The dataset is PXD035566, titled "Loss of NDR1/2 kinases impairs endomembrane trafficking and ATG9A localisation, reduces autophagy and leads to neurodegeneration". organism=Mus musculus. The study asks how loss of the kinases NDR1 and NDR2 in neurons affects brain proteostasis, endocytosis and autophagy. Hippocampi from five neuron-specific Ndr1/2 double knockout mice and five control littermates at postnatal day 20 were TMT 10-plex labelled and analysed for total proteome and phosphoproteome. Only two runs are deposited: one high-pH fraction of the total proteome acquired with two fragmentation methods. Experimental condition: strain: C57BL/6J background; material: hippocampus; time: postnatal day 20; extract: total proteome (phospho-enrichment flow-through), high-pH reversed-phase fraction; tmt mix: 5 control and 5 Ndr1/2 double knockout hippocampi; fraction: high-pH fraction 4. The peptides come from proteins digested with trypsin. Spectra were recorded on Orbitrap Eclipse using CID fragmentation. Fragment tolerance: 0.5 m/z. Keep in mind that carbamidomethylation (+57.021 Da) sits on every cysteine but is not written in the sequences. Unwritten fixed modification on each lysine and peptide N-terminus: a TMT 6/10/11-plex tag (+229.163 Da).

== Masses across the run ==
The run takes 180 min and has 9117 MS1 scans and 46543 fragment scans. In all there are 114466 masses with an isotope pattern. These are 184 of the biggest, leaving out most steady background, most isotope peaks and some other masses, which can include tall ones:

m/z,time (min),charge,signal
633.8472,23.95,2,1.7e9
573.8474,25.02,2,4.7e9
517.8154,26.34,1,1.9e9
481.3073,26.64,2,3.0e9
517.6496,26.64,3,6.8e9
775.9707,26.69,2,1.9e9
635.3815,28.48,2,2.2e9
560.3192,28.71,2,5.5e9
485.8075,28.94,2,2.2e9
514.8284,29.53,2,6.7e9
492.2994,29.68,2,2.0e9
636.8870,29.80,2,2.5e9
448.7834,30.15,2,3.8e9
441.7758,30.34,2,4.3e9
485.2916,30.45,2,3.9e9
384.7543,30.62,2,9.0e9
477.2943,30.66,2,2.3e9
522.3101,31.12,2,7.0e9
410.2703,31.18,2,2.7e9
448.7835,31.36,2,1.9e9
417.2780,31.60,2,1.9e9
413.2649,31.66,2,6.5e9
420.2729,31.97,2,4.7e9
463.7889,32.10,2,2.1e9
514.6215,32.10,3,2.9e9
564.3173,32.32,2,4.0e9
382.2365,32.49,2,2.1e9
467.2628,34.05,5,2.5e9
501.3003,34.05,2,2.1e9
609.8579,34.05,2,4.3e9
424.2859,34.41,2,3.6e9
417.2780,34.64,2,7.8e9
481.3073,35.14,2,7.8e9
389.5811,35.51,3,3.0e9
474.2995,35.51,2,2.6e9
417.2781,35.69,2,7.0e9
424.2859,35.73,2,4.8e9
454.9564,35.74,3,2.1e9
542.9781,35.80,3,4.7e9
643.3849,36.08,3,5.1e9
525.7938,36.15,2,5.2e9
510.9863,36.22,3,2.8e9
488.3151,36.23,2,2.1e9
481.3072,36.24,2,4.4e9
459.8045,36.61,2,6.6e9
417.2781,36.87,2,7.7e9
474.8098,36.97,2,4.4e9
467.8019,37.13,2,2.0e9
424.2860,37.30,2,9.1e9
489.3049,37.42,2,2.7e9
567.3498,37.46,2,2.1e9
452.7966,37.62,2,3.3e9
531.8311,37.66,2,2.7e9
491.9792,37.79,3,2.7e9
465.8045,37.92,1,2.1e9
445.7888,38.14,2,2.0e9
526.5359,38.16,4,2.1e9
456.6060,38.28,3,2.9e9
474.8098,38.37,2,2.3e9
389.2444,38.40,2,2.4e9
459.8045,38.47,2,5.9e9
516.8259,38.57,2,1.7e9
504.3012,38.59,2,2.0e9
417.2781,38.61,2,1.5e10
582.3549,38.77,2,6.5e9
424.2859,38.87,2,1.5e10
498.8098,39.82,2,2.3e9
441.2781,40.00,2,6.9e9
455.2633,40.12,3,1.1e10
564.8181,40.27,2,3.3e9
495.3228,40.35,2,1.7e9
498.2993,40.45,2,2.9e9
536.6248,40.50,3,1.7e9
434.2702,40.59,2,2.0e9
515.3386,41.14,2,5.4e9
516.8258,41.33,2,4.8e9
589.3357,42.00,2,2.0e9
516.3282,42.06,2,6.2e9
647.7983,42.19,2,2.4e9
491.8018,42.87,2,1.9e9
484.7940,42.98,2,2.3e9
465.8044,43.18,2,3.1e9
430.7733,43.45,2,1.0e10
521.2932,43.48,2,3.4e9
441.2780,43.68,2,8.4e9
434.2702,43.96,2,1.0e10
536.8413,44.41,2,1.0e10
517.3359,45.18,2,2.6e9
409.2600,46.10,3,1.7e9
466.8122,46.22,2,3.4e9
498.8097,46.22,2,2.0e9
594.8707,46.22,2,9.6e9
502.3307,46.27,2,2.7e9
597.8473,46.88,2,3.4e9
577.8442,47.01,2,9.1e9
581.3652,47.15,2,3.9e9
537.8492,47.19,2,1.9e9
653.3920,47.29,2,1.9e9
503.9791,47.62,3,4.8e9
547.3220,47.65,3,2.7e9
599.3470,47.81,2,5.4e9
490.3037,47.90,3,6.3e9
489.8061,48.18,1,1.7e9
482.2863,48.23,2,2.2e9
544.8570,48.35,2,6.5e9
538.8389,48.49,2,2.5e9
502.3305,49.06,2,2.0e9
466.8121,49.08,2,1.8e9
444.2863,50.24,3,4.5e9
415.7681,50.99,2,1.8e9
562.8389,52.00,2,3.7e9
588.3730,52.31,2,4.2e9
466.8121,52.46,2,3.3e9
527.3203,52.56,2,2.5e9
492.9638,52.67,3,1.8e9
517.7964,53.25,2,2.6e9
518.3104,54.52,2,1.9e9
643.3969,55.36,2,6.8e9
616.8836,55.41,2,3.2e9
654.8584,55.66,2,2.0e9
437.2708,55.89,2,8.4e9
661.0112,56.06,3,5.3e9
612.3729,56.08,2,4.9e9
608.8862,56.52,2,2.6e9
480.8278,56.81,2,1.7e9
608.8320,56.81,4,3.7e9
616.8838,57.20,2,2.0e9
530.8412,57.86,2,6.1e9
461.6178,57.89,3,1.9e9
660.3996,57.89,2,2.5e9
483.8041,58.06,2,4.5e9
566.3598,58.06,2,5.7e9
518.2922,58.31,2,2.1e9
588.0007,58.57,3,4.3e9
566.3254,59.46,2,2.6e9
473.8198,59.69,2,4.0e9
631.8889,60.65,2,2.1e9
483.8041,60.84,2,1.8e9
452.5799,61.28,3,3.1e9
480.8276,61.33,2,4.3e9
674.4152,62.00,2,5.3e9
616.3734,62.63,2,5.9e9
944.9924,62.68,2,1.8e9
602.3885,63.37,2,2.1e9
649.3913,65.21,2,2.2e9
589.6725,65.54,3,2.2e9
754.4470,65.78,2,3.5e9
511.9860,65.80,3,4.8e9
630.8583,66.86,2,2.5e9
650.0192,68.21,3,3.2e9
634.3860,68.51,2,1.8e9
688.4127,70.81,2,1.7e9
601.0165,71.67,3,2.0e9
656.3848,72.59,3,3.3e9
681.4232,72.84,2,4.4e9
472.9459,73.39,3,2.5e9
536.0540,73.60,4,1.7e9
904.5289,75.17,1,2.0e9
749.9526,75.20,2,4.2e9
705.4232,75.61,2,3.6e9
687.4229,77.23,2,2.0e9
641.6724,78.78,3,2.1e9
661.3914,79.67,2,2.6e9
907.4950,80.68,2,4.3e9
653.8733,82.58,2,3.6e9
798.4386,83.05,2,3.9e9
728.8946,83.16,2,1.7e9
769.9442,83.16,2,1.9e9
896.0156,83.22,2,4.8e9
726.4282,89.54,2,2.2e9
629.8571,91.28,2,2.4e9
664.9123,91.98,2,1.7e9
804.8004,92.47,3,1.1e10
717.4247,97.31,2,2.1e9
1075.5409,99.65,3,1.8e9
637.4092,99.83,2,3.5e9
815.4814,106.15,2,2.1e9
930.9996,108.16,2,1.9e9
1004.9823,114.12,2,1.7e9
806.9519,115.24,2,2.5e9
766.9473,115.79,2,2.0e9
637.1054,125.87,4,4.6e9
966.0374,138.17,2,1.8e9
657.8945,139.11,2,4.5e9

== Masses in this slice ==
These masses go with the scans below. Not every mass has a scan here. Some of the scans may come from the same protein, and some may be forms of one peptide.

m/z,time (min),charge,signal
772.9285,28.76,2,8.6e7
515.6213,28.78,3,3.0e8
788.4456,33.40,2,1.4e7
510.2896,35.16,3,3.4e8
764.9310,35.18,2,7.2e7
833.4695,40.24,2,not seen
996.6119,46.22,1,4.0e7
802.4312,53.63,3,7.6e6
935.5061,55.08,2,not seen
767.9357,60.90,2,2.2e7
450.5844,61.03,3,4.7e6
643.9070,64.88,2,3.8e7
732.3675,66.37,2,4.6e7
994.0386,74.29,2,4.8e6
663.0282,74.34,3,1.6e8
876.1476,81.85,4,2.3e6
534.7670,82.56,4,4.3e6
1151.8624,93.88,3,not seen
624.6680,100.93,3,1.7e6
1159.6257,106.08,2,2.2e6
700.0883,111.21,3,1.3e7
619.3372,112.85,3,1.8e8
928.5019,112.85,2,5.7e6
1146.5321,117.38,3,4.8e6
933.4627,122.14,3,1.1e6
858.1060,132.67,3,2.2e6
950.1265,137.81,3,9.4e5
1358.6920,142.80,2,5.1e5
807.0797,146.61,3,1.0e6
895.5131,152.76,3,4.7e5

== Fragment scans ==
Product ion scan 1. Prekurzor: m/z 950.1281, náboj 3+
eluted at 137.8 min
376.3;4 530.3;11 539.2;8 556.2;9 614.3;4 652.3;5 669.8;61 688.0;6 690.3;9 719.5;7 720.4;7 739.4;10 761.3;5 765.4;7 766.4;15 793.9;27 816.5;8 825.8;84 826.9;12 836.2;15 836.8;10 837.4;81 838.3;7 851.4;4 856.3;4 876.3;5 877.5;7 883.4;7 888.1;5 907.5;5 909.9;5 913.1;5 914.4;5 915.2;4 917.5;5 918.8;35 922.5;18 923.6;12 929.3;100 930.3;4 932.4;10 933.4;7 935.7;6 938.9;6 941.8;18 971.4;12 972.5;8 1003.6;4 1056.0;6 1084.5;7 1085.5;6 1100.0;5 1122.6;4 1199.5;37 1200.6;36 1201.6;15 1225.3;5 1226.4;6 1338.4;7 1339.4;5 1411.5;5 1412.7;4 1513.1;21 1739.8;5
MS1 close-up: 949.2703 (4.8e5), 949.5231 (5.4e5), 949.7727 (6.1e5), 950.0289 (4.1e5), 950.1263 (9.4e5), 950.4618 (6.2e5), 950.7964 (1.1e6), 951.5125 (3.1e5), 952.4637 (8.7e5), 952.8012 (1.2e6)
Peptide: SLPSLEDIDPDVLDSM(ox)HSLGCFR (confidence 0.99)
From: Serine/threonine-protein kinase BRSK2 (Brsk2, Q69Z98)
Assignments: y4 = 539.2; y9²⁺ = 556.2; b4 = 614.3; y5 = 652.3; y11²⁺ = 669.8; y12²⁺ = 719.5; y6 = 739.4; y14²⁺ = 825.8; y7 = 876.3; b7 = 971.4; b7 13C = 972.5; b8 = 1084.5; b8 13C = 1085.5; b9 = 1199.5; b11 = 1411.5; b11 13C = 1412.7

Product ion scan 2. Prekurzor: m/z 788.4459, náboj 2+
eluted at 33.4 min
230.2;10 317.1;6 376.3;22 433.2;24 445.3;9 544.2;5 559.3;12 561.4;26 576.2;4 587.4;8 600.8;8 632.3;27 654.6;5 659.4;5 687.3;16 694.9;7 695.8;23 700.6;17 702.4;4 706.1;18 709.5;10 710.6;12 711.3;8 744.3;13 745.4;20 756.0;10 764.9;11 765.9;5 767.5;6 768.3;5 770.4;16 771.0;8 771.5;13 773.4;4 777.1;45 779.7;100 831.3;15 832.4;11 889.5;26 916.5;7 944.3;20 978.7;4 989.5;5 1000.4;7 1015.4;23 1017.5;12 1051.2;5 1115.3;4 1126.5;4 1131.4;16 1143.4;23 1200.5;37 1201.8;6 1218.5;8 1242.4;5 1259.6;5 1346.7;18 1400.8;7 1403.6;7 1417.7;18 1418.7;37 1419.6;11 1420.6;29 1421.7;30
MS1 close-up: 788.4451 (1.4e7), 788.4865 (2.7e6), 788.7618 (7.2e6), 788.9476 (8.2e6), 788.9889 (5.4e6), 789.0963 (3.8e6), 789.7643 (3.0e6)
Peptide: SQNQGSLAQGK (confidence 0.99)
From: Phosphatidylinositide phosphatase SAC2 (Inpp5f, Q8CDA1)
Assignments: b1 = 317.1; y1 = 376.3; y2 = 433.2; y7²⁺ or b2 = 445.3; y3-NH3 = 544.2; b3 = 559.3; y3 = 561.4; y4 = 632.3; a4 = 659.4; b4 = 687.3; b5 = 744.3; y5 = 745.4; prec-H2O²⁺ = 779.7; b6 = 831.3; y6 = 832.4; y7 = 889.5; a7 = 916.5; b7 = 944.3; y8-NH3 = 1000.4; b8 = 1015.4; y8 = 1017.5; b9-NH3 = 1126.5; y9 = 1131.4; b9 = 1143.4; b10 = 1200.5; y10 = 1259.6

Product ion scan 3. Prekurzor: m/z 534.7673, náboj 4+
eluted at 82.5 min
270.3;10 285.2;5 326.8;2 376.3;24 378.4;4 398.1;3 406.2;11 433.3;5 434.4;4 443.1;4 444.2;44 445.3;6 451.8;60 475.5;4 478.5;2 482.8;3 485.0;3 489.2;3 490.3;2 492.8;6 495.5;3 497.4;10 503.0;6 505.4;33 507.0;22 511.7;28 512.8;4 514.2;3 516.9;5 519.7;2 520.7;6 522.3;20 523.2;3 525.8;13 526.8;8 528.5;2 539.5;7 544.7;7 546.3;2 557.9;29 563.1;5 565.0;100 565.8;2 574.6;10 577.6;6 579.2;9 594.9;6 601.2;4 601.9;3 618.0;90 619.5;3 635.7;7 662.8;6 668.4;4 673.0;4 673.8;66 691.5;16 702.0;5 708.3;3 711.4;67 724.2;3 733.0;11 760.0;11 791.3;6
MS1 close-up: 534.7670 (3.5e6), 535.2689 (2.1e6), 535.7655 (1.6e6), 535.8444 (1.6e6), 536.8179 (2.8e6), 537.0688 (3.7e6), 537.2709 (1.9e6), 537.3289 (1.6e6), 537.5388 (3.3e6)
Peptide: VDFRCDPDFHLVGSSR (confidence 0.90)
From: Gamma-aminobutyric acid type B receptor subunit 1 (Gabbr1, Q9WV18)
Assignments: y4 = 406.2; b2 = 444.2; b2 13C = 445.3; y8²⁺ = 451.8; y5 = 505.4; b10³⁺ = 507.0; b6²⁺ = 511.7; y10²⁺ = 557.9; y14³⁺ = 565.0; b8²⁺ = 618.0; b9²⁺ = 691.5; b10²⁺ = 760.0

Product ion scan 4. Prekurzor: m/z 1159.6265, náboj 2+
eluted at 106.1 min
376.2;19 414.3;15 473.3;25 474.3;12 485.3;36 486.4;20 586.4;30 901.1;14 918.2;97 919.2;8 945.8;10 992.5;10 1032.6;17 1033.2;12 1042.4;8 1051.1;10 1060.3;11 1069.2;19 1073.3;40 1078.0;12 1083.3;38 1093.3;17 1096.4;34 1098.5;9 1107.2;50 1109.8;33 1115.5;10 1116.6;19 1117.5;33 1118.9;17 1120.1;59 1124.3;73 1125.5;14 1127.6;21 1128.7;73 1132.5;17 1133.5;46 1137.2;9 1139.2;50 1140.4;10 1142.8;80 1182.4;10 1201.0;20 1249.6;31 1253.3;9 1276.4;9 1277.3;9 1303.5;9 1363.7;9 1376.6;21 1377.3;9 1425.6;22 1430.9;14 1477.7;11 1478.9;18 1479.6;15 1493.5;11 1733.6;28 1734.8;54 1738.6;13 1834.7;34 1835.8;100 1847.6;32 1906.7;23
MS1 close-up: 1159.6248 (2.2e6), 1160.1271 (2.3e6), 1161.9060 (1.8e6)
Peptide: AIAPPYSLCQTGEDLPK (confidence 0.90)
From: OTU domain-containing protein 4 (Otud4, B2RRE7)
Assignments: y1 = 376.2; b2 = 414.3; y2 = 473.3; b3 = 485.3; y3 = 586.4; b8 = 1042.4; y8-H2O = 1098.5; y8 = 1116.6; y9 = 1276.4; y9 13C = 1277.3

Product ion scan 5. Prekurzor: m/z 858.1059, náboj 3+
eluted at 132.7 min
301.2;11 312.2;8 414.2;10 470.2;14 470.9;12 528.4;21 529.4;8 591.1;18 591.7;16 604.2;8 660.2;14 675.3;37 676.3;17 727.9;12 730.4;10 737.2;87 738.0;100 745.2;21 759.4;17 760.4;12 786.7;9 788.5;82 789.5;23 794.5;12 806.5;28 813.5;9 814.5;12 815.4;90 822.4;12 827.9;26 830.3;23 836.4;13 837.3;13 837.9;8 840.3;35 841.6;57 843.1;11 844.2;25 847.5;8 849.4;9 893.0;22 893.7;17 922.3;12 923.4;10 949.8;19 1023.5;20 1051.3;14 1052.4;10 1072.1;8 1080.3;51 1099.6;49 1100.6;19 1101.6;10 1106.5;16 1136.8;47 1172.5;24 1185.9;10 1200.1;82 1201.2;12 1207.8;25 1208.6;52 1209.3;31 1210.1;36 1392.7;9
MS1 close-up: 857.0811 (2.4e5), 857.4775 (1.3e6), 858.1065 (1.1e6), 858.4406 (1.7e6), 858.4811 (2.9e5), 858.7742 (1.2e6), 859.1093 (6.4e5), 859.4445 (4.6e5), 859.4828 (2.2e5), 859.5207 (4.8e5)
Peptide: AINFLPVDYEIEYVCRGER (confidence 0.99)
From: Gamma-aminobutyric acid type B receptor subunit 1 (Gabbr1, Q9WV18)
Assignments: b1 = 301.2; b2 = 414.2; y7²⁺ = 470.2; b3 = 528.4; b3 13C = 529.4; y9²⁺ = 591.1; y5-NH3 = 660.2; b4 = 675.3; b4 13C = 676.3; y11²⁺ = 737.2; y6-NH3 = 759.4; b5 = 788.5; b5 13C = 789.5; y13²⁺ = 844.2; y14²⁺ = 893.0; y7-NH3 = 922.3; y15²⁺ = 949.8; y17²⁺ = 1080.3; b8 = 1099.6; b8 13C = 1100.6; b16²⁺ = 1106.5; y18²⁺ = 1136.8; b18²⁺ = 1200.1

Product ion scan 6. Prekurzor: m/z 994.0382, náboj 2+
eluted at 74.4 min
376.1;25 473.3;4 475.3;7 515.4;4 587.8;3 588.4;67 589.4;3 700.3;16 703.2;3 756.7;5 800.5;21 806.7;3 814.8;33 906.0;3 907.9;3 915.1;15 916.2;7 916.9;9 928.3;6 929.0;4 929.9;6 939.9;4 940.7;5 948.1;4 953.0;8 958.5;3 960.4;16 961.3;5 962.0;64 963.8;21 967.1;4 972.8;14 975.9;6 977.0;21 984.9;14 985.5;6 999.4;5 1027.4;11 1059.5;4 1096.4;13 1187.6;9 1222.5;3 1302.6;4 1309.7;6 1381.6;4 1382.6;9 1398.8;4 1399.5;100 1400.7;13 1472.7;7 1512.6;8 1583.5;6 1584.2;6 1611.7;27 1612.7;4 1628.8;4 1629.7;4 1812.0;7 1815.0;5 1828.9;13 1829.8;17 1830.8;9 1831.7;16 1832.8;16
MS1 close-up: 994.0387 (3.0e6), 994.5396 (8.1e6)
Peptide: ERYSYVCPDLVK (confidence 0.99)
From: Actin-related protein 3 (Actr3, Q99JY9)
Assignments: y1 = 376.1; y2 = 475.3; b2 = 515.4; y3 = 588.4; y3 13C = 589.4; b9²⁺ = 700.3; y4 = 703.2; y5 = 800.5; y11²⁺ = 814.8; b5 = 928.3; y6 = 960.4; y6 13C = 961.3; prec-H2O²⁺ = 984.9; a6 = 999.4; b6 = 1027.4; y7 = 1059.5; b7 = 1187.6; y8 = 1222.5; y9 = 1309.7; b9-H2O = 1381.6; b9-NH3 = 1382.6; b9 = 1399.5; b9 13C = 1400.7; y10 = 1472.7; b10 = 1512.6; b11 = 1611.7; b11 13C = 1612.7; y11 = 1628.8; y11 13C = 1629.7

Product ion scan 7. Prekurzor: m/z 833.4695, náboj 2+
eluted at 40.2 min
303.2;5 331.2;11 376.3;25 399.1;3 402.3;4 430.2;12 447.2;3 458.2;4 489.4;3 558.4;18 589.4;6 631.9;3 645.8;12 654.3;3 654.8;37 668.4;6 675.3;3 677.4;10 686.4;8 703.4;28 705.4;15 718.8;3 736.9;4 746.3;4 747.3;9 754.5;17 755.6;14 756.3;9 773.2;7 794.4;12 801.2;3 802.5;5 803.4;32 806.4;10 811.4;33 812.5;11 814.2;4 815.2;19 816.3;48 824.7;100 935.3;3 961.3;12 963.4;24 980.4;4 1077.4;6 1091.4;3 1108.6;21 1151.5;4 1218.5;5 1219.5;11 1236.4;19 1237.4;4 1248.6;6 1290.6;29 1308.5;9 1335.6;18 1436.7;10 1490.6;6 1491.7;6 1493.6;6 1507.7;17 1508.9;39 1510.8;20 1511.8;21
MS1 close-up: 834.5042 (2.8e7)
Peptide: TVQFEENGRK (confidence 0.99)
From: T-complex protein 1 subunit gamma (Cct3, P80318)
Assignments: a1 = 303.2; b1 = 331.2; y1 = 376.3; a2 = 402.3; b2 = 430.2; b3 = 558.4; y3 = 589.4; b9²⁺ = 645.8; y9²⁺ = 668.4; a4 = 677.4; y4-NH3 = 686.4; y4 = 703.4; b4 = 705.4; a5 = 806.4; prec-H2O²⁺ = 824.7; b6 = 963.4; b7 = 1077.4; y7-NH3 = 1091.4; y7 = 1108.6; y8-H2O = 1218.5; y8-NH3 = 1219.5; y8 = 1236.4; y8 13C = 1237.4; b9 = 1290.6; y9 = 1335.6

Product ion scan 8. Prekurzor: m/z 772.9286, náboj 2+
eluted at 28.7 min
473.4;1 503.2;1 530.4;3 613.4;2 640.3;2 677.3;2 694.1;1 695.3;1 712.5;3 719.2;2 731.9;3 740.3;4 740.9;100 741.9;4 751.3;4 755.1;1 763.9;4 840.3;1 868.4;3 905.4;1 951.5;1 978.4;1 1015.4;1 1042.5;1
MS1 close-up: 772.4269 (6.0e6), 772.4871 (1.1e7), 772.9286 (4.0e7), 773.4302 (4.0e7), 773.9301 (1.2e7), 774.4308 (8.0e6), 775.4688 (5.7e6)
Peptide: ATTHEVM(ox)GPK (confidence 0.90)
From: Clathrin coat assembly protein AP180 (Snap91, Q61548)
Assignments: y3 = 530.4; b4 = 640.3; y4 = 677.3; b5-H2O = 751.3; prec-H2O²⁺ = 763.9; b6 = 868.4; b7 = 1015.4

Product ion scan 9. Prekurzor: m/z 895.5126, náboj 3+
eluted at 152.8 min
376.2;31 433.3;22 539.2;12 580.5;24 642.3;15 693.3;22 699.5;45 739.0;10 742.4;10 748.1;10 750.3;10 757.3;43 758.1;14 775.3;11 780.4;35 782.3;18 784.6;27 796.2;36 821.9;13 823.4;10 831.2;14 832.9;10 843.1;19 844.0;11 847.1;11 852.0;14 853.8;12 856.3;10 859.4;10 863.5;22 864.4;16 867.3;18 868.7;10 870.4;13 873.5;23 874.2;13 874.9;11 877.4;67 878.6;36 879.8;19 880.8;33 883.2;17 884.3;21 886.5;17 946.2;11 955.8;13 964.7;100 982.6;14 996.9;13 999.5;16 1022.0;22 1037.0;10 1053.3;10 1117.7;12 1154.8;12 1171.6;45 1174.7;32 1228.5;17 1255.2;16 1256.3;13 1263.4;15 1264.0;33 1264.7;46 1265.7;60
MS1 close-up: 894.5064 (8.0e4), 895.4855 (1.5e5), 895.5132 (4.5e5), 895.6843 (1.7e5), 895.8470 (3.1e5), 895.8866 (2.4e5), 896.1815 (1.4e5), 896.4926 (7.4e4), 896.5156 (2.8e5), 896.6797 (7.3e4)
Peptide: LGLEDLERIEIGPEPTLFGK (confidence 0.99)
From: Phosphatidylinositide phosphatase SAC2 (Inpp5f, Q8CDA1)
Assignments: y1 = 376.2; y2 = 433.3; y3 = 580.5; b4 = 642.3; y4 = 693.3; b10²⁺ = 699.5; b5 = 757.3; b12²⁺ = 784.6; b13²⁺ = 832.9; b6 = 870.4; y6-H2O = 873.5; b15²⁺ = 946.2; y15²⁺ = 964.7; b7 = 999.5; y16²⁺ = 1022.0; b17²⁺ = 1053.3; y8 = 1117.7; y19²⁺ = 1171.6; y9 = 1174.7

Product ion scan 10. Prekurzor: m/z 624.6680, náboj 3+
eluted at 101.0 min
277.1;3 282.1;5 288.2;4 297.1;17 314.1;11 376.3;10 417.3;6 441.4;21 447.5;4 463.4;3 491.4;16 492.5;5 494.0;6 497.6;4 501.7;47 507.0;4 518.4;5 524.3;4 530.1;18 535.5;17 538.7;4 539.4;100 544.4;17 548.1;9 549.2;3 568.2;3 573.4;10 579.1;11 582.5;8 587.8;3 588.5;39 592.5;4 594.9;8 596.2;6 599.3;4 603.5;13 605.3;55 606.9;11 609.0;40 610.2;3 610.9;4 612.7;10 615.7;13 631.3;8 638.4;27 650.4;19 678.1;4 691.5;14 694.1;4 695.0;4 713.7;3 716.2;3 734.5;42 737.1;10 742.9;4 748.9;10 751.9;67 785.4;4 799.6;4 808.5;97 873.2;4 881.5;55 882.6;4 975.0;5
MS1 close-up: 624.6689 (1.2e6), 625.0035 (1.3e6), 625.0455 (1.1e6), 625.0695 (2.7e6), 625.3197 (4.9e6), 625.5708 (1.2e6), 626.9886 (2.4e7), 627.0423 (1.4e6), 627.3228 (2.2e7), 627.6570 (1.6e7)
Peptide: H(ox)VLFEDTFFDK (confidence 0.35)
From: Synaptic vesicle glycoprotein 2B (Sv2b, Q8BG39), if the peptide is right
Assignments: y1 = 376.3; y2 = 491.4; y2 13C = 492.5; b6²⁺ = 494.0; y6²⁺ = 501.7; b7-H2O²⁺ = 535.5; b7²⁺ = 544.4; b8-H2O²⁺ = 609.0; y3 = 638.4; b9²⁺ = 691.5; b10²⁺ = 748.9; y4 = 785.4

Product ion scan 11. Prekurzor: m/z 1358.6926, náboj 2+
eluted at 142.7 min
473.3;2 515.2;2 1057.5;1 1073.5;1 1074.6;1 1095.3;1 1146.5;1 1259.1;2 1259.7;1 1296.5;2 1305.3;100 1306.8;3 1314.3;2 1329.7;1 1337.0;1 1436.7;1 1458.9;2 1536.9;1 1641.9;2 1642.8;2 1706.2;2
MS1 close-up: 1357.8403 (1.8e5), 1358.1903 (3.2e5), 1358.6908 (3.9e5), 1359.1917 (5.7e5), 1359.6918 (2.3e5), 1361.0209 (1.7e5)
Peptide: unknown

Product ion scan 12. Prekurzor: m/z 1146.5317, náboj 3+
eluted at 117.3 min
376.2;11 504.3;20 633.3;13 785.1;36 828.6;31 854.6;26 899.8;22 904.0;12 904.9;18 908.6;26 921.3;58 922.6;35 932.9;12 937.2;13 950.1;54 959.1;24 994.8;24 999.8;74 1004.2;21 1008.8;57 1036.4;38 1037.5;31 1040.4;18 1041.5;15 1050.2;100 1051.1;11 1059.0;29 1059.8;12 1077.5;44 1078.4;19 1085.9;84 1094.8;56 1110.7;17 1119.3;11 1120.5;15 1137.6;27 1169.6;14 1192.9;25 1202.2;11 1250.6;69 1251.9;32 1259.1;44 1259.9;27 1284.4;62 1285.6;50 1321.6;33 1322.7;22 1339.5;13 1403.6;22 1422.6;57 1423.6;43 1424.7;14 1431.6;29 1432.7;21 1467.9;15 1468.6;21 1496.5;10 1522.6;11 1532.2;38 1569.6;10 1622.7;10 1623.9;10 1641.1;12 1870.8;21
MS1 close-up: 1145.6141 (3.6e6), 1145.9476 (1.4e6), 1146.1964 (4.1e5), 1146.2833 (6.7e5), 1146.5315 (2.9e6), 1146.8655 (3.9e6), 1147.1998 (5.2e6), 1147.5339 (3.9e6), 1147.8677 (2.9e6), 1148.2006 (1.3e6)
Peptide: TVCTYWEDFHSCTVTALTDCQEGAK (confidence 0.99)
From: Neuritin (Nrn1, Q8CFV4)
Assignments: y1 = 376.2; y3 = 504.3; y4 = 633.3; b10²⁺ = 785.1; b11²⁺ = 828.6; b12-H2O²⁺ or b12-NH3²⁺ = 899.8; b12²⁺ = 908.6; y6 = 921.3; y22³⁺ or b13-H2O²⁺ = 950.1; b13²⁺ = 959.1; y16-H2O²⁺ = 994.8; y16²⁺ = 1004.2; b14²⁺ = 1008.8; y7 = 1036.4; y7 13C = 1037.5; b6 = 1040.4; b15²⁺ = 1059.0; y17²⁺ = 1077.5; b16²⁺ = 1094.8; y8-NH3 = 1120.5; y8 = 1137.6; b7 = 1169.6; y9 = 1250.6; b19²⁺ = 1259.1; b8 = 1284.4; b8 13C = 1285.6; y10 = 1321.6; y10 13C = 1322.7; b20²⁺ = 1339.5; y11 = 1422.6; y11 13C = 1423.6; b9 = 1431.6; b9 13C = 1432.7; b22²⁺ = 1467.9; b24-H2O²⁺ = 1522.6; y13 = 1622.7; y13 13C = 1623.9

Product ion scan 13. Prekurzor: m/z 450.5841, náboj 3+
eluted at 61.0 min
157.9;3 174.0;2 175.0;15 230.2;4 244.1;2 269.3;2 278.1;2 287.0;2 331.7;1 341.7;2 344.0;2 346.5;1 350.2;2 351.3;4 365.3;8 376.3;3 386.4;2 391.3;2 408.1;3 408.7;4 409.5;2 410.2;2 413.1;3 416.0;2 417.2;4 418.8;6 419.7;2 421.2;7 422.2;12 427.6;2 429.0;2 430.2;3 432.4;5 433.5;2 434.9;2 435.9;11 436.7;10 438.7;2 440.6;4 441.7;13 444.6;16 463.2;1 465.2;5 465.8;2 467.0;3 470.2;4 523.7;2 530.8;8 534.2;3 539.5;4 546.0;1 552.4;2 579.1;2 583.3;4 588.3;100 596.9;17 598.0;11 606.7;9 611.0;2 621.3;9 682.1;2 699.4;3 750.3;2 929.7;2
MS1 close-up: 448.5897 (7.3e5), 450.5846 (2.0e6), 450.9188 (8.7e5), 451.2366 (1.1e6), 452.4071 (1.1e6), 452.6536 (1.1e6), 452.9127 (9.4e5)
Peptide: RTIESLMDR (confidence 0.99)
From: Small ribosomal subunit protein bS6m (Mrps6, P58064)
Assignments: y1 = 175.0; b4²⁺ = 365.3; b5²⁺ = 408.7; y3 = 421.2; y7²⁺ = 432.4; prec-H2O³⁺ = 444.6; b2-NH3 = 470.2; b7²⁺ = 530.8; y4 = 534.2; b3-NH3 = 583.3; b8²⁺ = 588.3; y5 = 621.3; y6 = 750.3

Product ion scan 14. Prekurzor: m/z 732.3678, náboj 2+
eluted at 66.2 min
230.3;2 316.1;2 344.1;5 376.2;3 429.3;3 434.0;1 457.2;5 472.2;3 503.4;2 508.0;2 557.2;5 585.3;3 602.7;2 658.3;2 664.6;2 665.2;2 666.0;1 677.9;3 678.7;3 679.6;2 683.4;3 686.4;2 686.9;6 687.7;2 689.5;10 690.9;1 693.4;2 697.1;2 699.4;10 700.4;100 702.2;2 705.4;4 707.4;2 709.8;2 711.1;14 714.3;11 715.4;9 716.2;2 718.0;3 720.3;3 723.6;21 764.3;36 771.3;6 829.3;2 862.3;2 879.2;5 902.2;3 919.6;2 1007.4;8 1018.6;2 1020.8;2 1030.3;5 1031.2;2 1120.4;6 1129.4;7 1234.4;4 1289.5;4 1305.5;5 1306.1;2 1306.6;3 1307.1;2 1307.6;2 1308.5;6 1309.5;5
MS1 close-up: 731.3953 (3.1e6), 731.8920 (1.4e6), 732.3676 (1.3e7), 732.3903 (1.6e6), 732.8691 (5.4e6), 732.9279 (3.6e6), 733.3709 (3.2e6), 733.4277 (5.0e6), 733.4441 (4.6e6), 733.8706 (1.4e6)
Peptide: NLQDAMQVCR (confidence 0.99)
From: T-complex protein 1 subunit gamma (Cct3, P80318)
Assignments: a1 = 316.1; b1 = 344.1; a2 = 429.3; b2 = 457.2; b3 = 585.3; b4-NH3 = 683.4; y5 = 693.4; b4 = 700.4; prec-H2O²⁺ = 723.6; y6 = 764.3; b5 = 771.3; y7-NH3 = 862.3; y8 = 1007.4; y9 = 1120.4; b8 = 1129.4; b9 = 1289.5

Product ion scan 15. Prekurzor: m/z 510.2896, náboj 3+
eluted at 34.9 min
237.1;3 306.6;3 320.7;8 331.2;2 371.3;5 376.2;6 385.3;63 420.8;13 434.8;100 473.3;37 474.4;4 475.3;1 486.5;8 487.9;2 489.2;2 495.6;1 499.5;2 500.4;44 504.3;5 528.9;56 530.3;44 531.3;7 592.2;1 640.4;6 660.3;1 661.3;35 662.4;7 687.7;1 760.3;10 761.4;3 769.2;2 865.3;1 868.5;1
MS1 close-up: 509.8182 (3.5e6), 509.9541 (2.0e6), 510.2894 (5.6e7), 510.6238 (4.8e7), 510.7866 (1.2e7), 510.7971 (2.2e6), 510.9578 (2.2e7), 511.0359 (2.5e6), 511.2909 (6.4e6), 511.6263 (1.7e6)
Compared with scan 8, the neutral mass is about 16.00 Da lighter. Recurring here: that scan's b4 and y3. Shifted by that mass: scan 8's y4 to 661.3.
Peptide: ATTHEVMGPK (confidence 0.99)
From: Clathrin coat assembly protein AP180 (Snap91, Q61548)
Assignments: y2²⁺ = 237.1; b4²⁺ = 320.7; y1 = 376.2; b5²⁺ = 385.3; b6²⁺ = 434.8; y2 = 473.3; y2 13C = 474.4; b7²⁺ = 500.4; prec-H2O³⁺ = 504.3; b8²⁺ = 528.9; y3 = 530.3; y3 13C = 531.3; b4 = 640.4; y4 = 661.3; y4 13C = 662.4; y5 = 760.3; y5 13C = 761.4

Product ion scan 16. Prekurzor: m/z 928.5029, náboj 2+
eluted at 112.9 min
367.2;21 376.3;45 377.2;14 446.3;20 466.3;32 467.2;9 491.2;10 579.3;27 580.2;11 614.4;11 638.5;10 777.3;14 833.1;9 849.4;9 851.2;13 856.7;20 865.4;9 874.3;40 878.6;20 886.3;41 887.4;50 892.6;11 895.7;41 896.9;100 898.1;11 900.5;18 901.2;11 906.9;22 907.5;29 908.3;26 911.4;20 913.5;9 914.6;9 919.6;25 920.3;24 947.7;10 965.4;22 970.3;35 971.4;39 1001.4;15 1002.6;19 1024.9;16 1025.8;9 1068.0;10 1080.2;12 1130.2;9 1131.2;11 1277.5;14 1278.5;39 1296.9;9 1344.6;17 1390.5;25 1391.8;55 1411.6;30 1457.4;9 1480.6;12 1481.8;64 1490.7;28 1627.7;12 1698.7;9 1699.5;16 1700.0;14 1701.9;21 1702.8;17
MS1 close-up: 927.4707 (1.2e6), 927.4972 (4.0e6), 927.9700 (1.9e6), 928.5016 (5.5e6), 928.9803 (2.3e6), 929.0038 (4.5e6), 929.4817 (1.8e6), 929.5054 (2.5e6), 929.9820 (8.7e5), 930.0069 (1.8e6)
Peptide: HVLFEDTFFDK (confidence 0.99)
From: Synaptic vesicle glycoprotein 2B (Sv2b, Q8BG39)
Assignments: b1 = 367.2; y1 = 376.3; y1 13C = 377.2; b2 = 466.3; b2 13C = 467.2; y2 = 491.2; b3 = 579.3; b3 13C = 580.2; y5 = 886.3; prec-H2O²⁺ = 919.6; b6 = 970.3; y6 = 1001.4; y8 = 1277.5; y9 = 1390.5; b10 = 1480.6

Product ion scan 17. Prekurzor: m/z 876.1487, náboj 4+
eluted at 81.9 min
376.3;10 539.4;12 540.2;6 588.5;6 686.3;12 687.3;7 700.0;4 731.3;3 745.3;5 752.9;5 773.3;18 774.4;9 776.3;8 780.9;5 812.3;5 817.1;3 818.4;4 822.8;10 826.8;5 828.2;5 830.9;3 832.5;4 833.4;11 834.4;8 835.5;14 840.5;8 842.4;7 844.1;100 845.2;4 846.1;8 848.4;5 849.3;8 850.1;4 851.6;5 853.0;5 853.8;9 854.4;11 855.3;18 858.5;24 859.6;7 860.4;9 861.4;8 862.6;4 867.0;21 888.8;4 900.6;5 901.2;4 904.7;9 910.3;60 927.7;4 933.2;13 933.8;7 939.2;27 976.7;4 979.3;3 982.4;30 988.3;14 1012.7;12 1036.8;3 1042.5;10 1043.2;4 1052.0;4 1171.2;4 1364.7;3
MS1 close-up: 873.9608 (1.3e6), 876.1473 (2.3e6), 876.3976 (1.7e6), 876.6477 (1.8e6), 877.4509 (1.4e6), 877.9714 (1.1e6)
Peptide: YRHNYPDLTDQDCNGDM(ox)CNLSFYK with an M+1 precursor (confidence 0.85)
From: Opioid growth factor receptor (Ogfr, Q99PG2)
Assignments: y1 = 376.3; y2 = 539.4; b7²⁺ = 588.5; y3 or b3 = 686.3; b10²⁺ = 752.9; y4 = 773.3; y4 13C = 774.4; b11²⁺ = 817.1; b20³⁺ = 910.3; b21³⁺ = 939.2; b22³⁺ = 988.3; b6-H2O or b23³⁺ = 1042.5; b17²⁺ = 1171.2; b20²⁺ = 1364.7

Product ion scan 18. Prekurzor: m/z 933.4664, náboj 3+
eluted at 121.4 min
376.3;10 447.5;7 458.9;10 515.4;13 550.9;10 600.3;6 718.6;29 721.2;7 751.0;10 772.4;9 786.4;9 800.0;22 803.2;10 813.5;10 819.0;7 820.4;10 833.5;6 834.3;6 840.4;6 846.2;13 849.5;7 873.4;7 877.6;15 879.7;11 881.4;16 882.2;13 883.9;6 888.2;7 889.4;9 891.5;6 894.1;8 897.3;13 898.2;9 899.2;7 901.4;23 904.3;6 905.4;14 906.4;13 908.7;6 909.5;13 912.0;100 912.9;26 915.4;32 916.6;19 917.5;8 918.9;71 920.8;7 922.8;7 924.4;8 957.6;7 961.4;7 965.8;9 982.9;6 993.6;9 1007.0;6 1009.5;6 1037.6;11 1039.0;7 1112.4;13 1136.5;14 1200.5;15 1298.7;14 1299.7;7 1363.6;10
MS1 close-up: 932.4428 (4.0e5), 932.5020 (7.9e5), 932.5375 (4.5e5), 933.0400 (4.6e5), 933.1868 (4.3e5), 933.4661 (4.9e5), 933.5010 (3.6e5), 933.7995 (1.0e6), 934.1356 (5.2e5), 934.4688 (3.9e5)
Peptide: DGSDGAALLAVVHYYCPEQM(ox)K (confidence 0.90)
From: Calmodulin-regulated spectrin-associated protein 1 (Camsap1, A2AHC3)
Assignments: y1 = 376.3; b10²⁺ = 550.9; b11²⁺ = 600.3; b13²⁺ = 718.6; y9²⁺ = 751.0; b14²⁺ or y19³⁺ = 800.0; y20³⁺ = 819.0; y5 = 877.6; b15²⁺ = 881.4; y6 = 1037.6; y7 = 1200.5; b12 = 1298.7; b12 13C = 1299.7; y8 = 1363.6

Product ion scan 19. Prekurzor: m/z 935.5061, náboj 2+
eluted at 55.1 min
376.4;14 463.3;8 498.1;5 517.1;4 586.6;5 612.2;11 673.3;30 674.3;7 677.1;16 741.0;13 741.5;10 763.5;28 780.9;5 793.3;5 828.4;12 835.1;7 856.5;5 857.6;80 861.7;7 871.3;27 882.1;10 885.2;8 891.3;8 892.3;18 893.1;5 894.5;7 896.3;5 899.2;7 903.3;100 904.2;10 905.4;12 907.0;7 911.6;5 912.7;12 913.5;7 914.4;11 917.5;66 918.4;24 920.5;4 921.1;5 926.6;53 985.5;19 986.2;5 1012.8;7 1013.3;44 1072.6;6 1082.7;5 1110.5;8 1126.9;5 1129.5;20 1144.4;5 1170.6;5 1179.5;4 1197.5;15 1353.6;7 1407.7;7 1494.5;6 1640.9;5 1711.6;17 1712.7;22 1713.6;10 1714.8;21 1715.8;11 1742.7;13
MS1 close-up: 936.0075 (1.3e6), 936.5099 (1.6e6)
Peptide: PGNNEGSGAPSPLSK (confidence 0.99)
From: Clathrin coat assembly protein AP180 (Snap91, Q61548)
Assignments: y1 = 376.4; y2 = 463.3; b3 = 498.1; b4 = 612.2; y4 = 673.3; y4 13C = 674.3; b5 = 741.0; y14-H2O²⁺ = 763.5; y6 = 857.6; b7 = 885.2; prec-H2O²⁺ = 926.6; y8 = 985.5; b9 = 1013.3; y9 = 1072.6; b10 = 1110.5; y10 = 1129.5; b11-H2O = 1179.5; b11 = 1197.5; b13 = 1407.7; b14 = 1494.5

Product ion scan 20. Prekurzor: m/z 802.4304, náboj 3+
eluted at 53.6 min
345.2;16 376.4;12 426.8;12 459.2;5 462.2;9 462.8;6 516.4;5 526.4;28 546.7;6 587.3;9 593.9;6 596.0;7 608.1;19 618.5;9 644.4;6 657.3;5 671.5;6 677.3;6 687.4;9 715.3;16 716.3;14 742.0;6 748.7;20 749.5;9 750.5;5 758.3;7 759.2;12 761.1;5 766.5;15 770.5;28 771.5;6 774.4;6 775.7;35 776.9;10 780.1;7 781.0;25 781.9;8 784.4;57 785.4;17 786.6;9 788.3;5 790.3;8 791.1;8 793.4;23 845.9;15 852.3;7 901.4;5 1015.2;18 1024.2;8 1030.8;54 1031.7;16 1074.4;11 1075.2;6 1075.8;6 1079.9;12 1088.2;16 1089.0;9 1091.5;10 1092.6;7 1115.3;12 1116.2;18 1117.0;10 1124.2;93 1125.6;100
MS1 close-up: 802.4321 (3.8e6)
Peptide: DGGGAQHAQYVGPYRLEK with an M+1 precursor (confidence 0.99)
From: Serine/threonine-protein kinase BRSK2 (Brsk2, Q69Z98)
Assignments: b1 = 345.2; y1 = 376.4; b7²⁺ = 426.8; b3 = 459.2; b8²⁺ = 462.2; b4 = 516.4; b9²⁺ = 526.4; b5 = 587.3; y8²⁺ = 596.0; b10²⁺ = 608.1; y3 = 618.5; b11²⁺ = 657.3; a6 or y17³⁺ = 687.4; b6 = 715.3; y4 = 774.4; y12²⁺ = 845.9; b7 = 852.3; b17²⁺ = 1015.2; y17²⁺ = 1030.8; y7 = 1091.5; y7 13C = 1092.6

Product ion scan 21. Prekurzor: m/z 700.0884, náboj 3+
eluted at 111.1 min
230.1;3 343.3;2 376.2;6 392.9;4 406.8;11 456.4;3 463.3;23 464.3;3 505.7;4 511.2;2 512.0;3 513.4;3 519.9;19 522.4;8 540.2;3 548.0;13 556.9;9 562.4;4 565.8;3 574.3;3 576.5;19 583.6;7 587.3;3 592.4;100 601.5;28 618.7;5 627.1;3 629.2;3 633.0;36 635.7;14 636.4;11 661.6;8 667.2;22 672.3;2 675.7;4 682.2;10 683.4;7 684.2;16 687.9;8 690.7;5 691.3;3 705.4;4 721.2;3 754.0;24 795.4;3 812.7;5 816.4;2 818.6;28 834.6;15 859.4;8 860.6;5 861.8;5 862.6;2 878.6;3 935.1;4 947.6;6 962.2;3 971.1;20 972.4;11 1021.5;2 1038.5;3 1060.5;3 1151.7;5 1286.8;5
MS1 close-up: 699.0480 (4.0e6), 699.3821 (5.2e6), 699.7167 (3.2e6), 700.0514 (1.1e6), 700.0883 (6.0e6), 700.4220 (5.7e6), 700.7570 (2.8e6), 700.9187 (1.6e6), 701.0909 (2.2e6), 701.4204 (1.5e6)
Peptide: ILRAEPEILELESK (confidence 0.99)
From: A-kinase anchor protein 12 (Akap12, Q9WTQ5)
Assignments: b1 = 343.3; y1 = 376.2; b5²⁺ = 406.8; b2 = 456.4; y2 = 463.3; y2 13C = 464.3; b7²⁺ = 519.9; y3-H2O = 574.3; b8²⁺ = 576.5; y3 = 592.4; b9²⁺ = 633.0; y4 = 705.4; b11²⁺ = 754.0; b5 = 812.7; y5-H2O = 816.4; b12²⁺ = 818.6; y5 = 834.6; y13²⁺ = 878.6; y6 = 947.6; b7 = 1038.5; b8 = 1151.7; y9 = 1286.8

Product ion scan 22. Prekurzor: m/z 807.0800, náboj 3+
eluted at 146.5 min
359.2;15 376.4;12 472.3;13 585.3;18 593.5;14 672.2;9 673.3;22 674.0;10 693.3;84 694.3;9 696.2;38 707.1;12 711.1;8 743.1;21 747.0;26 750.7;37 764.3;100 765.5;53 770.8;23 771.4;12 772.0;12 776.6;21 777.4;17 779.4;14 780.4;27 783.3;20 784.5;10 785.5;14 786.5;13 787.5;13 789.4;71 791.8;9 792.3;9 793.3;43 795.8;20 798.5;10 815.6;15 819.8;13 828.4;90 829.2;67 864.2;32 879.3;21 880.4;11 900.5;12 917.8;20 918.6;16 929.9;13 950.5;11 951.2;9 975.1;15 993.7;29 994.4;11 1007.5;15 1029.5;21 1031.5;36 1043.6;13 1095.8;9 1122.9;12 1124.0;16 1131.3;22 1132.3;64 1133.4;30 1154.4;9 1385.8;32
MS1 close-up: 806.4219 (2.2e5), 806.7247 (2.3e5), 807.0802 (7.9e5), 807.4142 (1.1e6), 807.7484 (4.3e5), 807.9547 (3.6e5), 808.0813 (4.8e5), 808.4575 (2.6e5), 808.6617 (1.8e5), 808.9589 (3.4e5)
Against scan 14, the neutral mass is about 955.50 Da heavier. Shared peaks include that scan's y5, y6 and y8.
Peptide: EILSEVERNLQDAMQVCR (confidence 0.99)
From: T-complex protein 1 subunit gamma (Cct3, P80318)
Assignments: b1 = 359.2; b2 = 472.3; b3 = 585.3; b8²⁺ = 593.5; b4 = 672.2; y5 = 693.3; y5 13C = 694.3; y11²⁺ = 696.2; b10²⁺ = 707.1; y6 = 764.3; b11²⁺ = 770.8; b12²⁺ = 828.4; b13²⁺ = 864.2; y7 = 879.3; y7 13C = 880.4; b6 = 900.5; y15²⁺ = 917.8; b14²⁺ = 929.9; b15²⁺ = 993.7; y8 = 1007.5; b7 = 1029.5; b17²⁺ = 1122.9

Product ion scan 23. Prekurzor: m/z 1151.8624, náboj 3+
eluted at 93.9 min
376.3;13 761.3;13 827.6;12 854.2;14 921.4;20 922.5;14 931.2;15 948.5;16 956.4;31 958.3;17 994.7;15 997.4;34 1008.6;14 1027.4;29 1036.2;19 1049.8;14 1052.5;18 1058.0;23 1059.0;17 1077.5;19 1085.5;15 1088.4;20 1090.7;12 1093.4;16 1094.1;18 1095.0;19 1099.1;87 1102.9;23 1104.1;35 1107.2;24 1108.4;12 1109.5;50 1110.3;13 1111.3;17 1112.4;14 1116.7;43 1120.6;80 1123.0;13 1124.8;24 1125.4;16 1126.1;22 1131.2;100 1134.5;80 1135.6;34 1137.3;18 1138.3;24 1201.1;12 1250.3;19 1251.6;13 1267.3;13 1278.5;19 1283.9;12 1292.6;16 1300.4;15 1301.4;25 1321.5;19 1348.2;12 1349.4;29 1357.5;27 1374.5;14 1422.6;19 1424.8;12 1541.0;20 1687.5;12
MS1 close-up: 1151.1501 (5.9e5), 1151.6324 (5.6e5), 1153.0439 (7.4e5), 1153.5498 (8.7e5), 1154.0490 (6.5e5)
Peptide: unknown

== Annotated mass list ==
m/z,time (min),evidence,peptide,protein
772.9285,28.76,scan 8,ATTHEVM(ox)GPK,Snap91
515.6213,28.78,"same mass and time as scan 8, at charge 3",ATTHEVM(ox)GPK,Snap91
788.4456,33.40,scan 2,SQNQGSLAQGK,Inpp5f
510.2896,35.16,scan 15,ATTHEVMGPK,Snap91
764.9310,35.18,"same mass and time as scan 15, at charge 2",ATTHEVMGPK,Snap91
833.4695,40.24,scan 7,TVQFEENGRK,Cct3
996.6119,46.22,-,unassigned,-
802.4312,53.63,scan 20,DGGGAQHAQYVGPYRLEK with an M+1 precursor,Brsk2
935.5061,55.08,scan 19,PGNNEGSGAPSPLSK,Snap91
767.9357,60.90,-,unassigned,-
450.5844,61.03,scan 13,RTIESLMDR,Mrps6
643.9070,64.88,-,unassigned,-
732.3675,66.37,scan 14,NLQDAMQVCR,Cct3
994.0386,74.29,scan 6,ERYSYVCPDLVK,Actr3
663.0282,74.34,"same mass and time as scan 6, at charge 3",ERYSYVCPDLVK,Actr3
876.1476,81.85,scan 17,YRHNYPDLTDQDCNGDM(ox)CNLSFYK with an M+1 precursor,Ogfr
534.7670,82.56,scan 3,VDFRCDPDFHLVGSSR,Gabbr1
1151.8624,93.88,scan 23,unassigned,-
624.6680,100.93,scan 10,H(ox)VLFEDTFFDK (only a guess),"Sv2b, if the peptide is right"
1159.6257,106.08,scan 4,AIAPPYSLCQTGEDLPK,Otud4
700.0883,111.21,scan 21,ILRAEPEILELESK,Akap12
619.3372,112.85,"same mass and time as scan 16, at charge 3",HVLFEDTFFDK,Sv2b
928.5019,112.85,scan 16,HVLFEDTFFDK,Sv2b
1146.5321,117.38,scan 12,TVCTYWEDFHSCTVTALTDCQEGAK,Nrn1
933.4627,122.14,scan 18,DGSDGAALLAVVHYYCPEQM(ox)K,Camsap1
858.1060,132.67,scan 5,AINFLPVDYEIEYVCRGER,Gabbr1
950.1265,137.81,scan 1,SLPSLEDIDPDVLDSM(ox)HSLGCFR,Brsk2
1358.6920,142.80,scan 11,unassigned,-
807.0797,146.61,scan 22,EILSEVERNLQDAMQVCR,Cct3
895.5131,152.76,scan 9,LGLEDLERIEIGPEPTLFGK,Inpp5f

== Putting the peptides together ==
- Scans 1 and 20: 2 peptides of Serine/threonine-protein kinase BRSK2 (Brsk2, Q69Z98). These scans cover residues 7-24 and 292-314 of its 735 residues.
- Scans 2 and 9: 2 peptides of Phosphatidylinositide phosphatase SAC2 (Inpp5f, Q8CDA1). These scans cover residues 667-686 and 764-774 of its 1132 residues.
- Scans 3 and 5: 2 peptides of Gamma-aminobutyric acid type B receptor subunit 1 (Gabbr1, Q9WV18). These scans cover residues 52-70 and 126-141 of its 960 residues.
- Scans 7, 14 and 22: 3 peptides of T-complex protein 1 subunit gamma (Cct3, P80318). These scans cover residues 182-191 and 382-399 of its 545 residues.
- Scans 8, 15 and 19: 2 peptides of Clathrin coat assembly protein AP180 (Snap91, Q61548). These scans cover residues 29-38 and 290-304 of its 901 residues.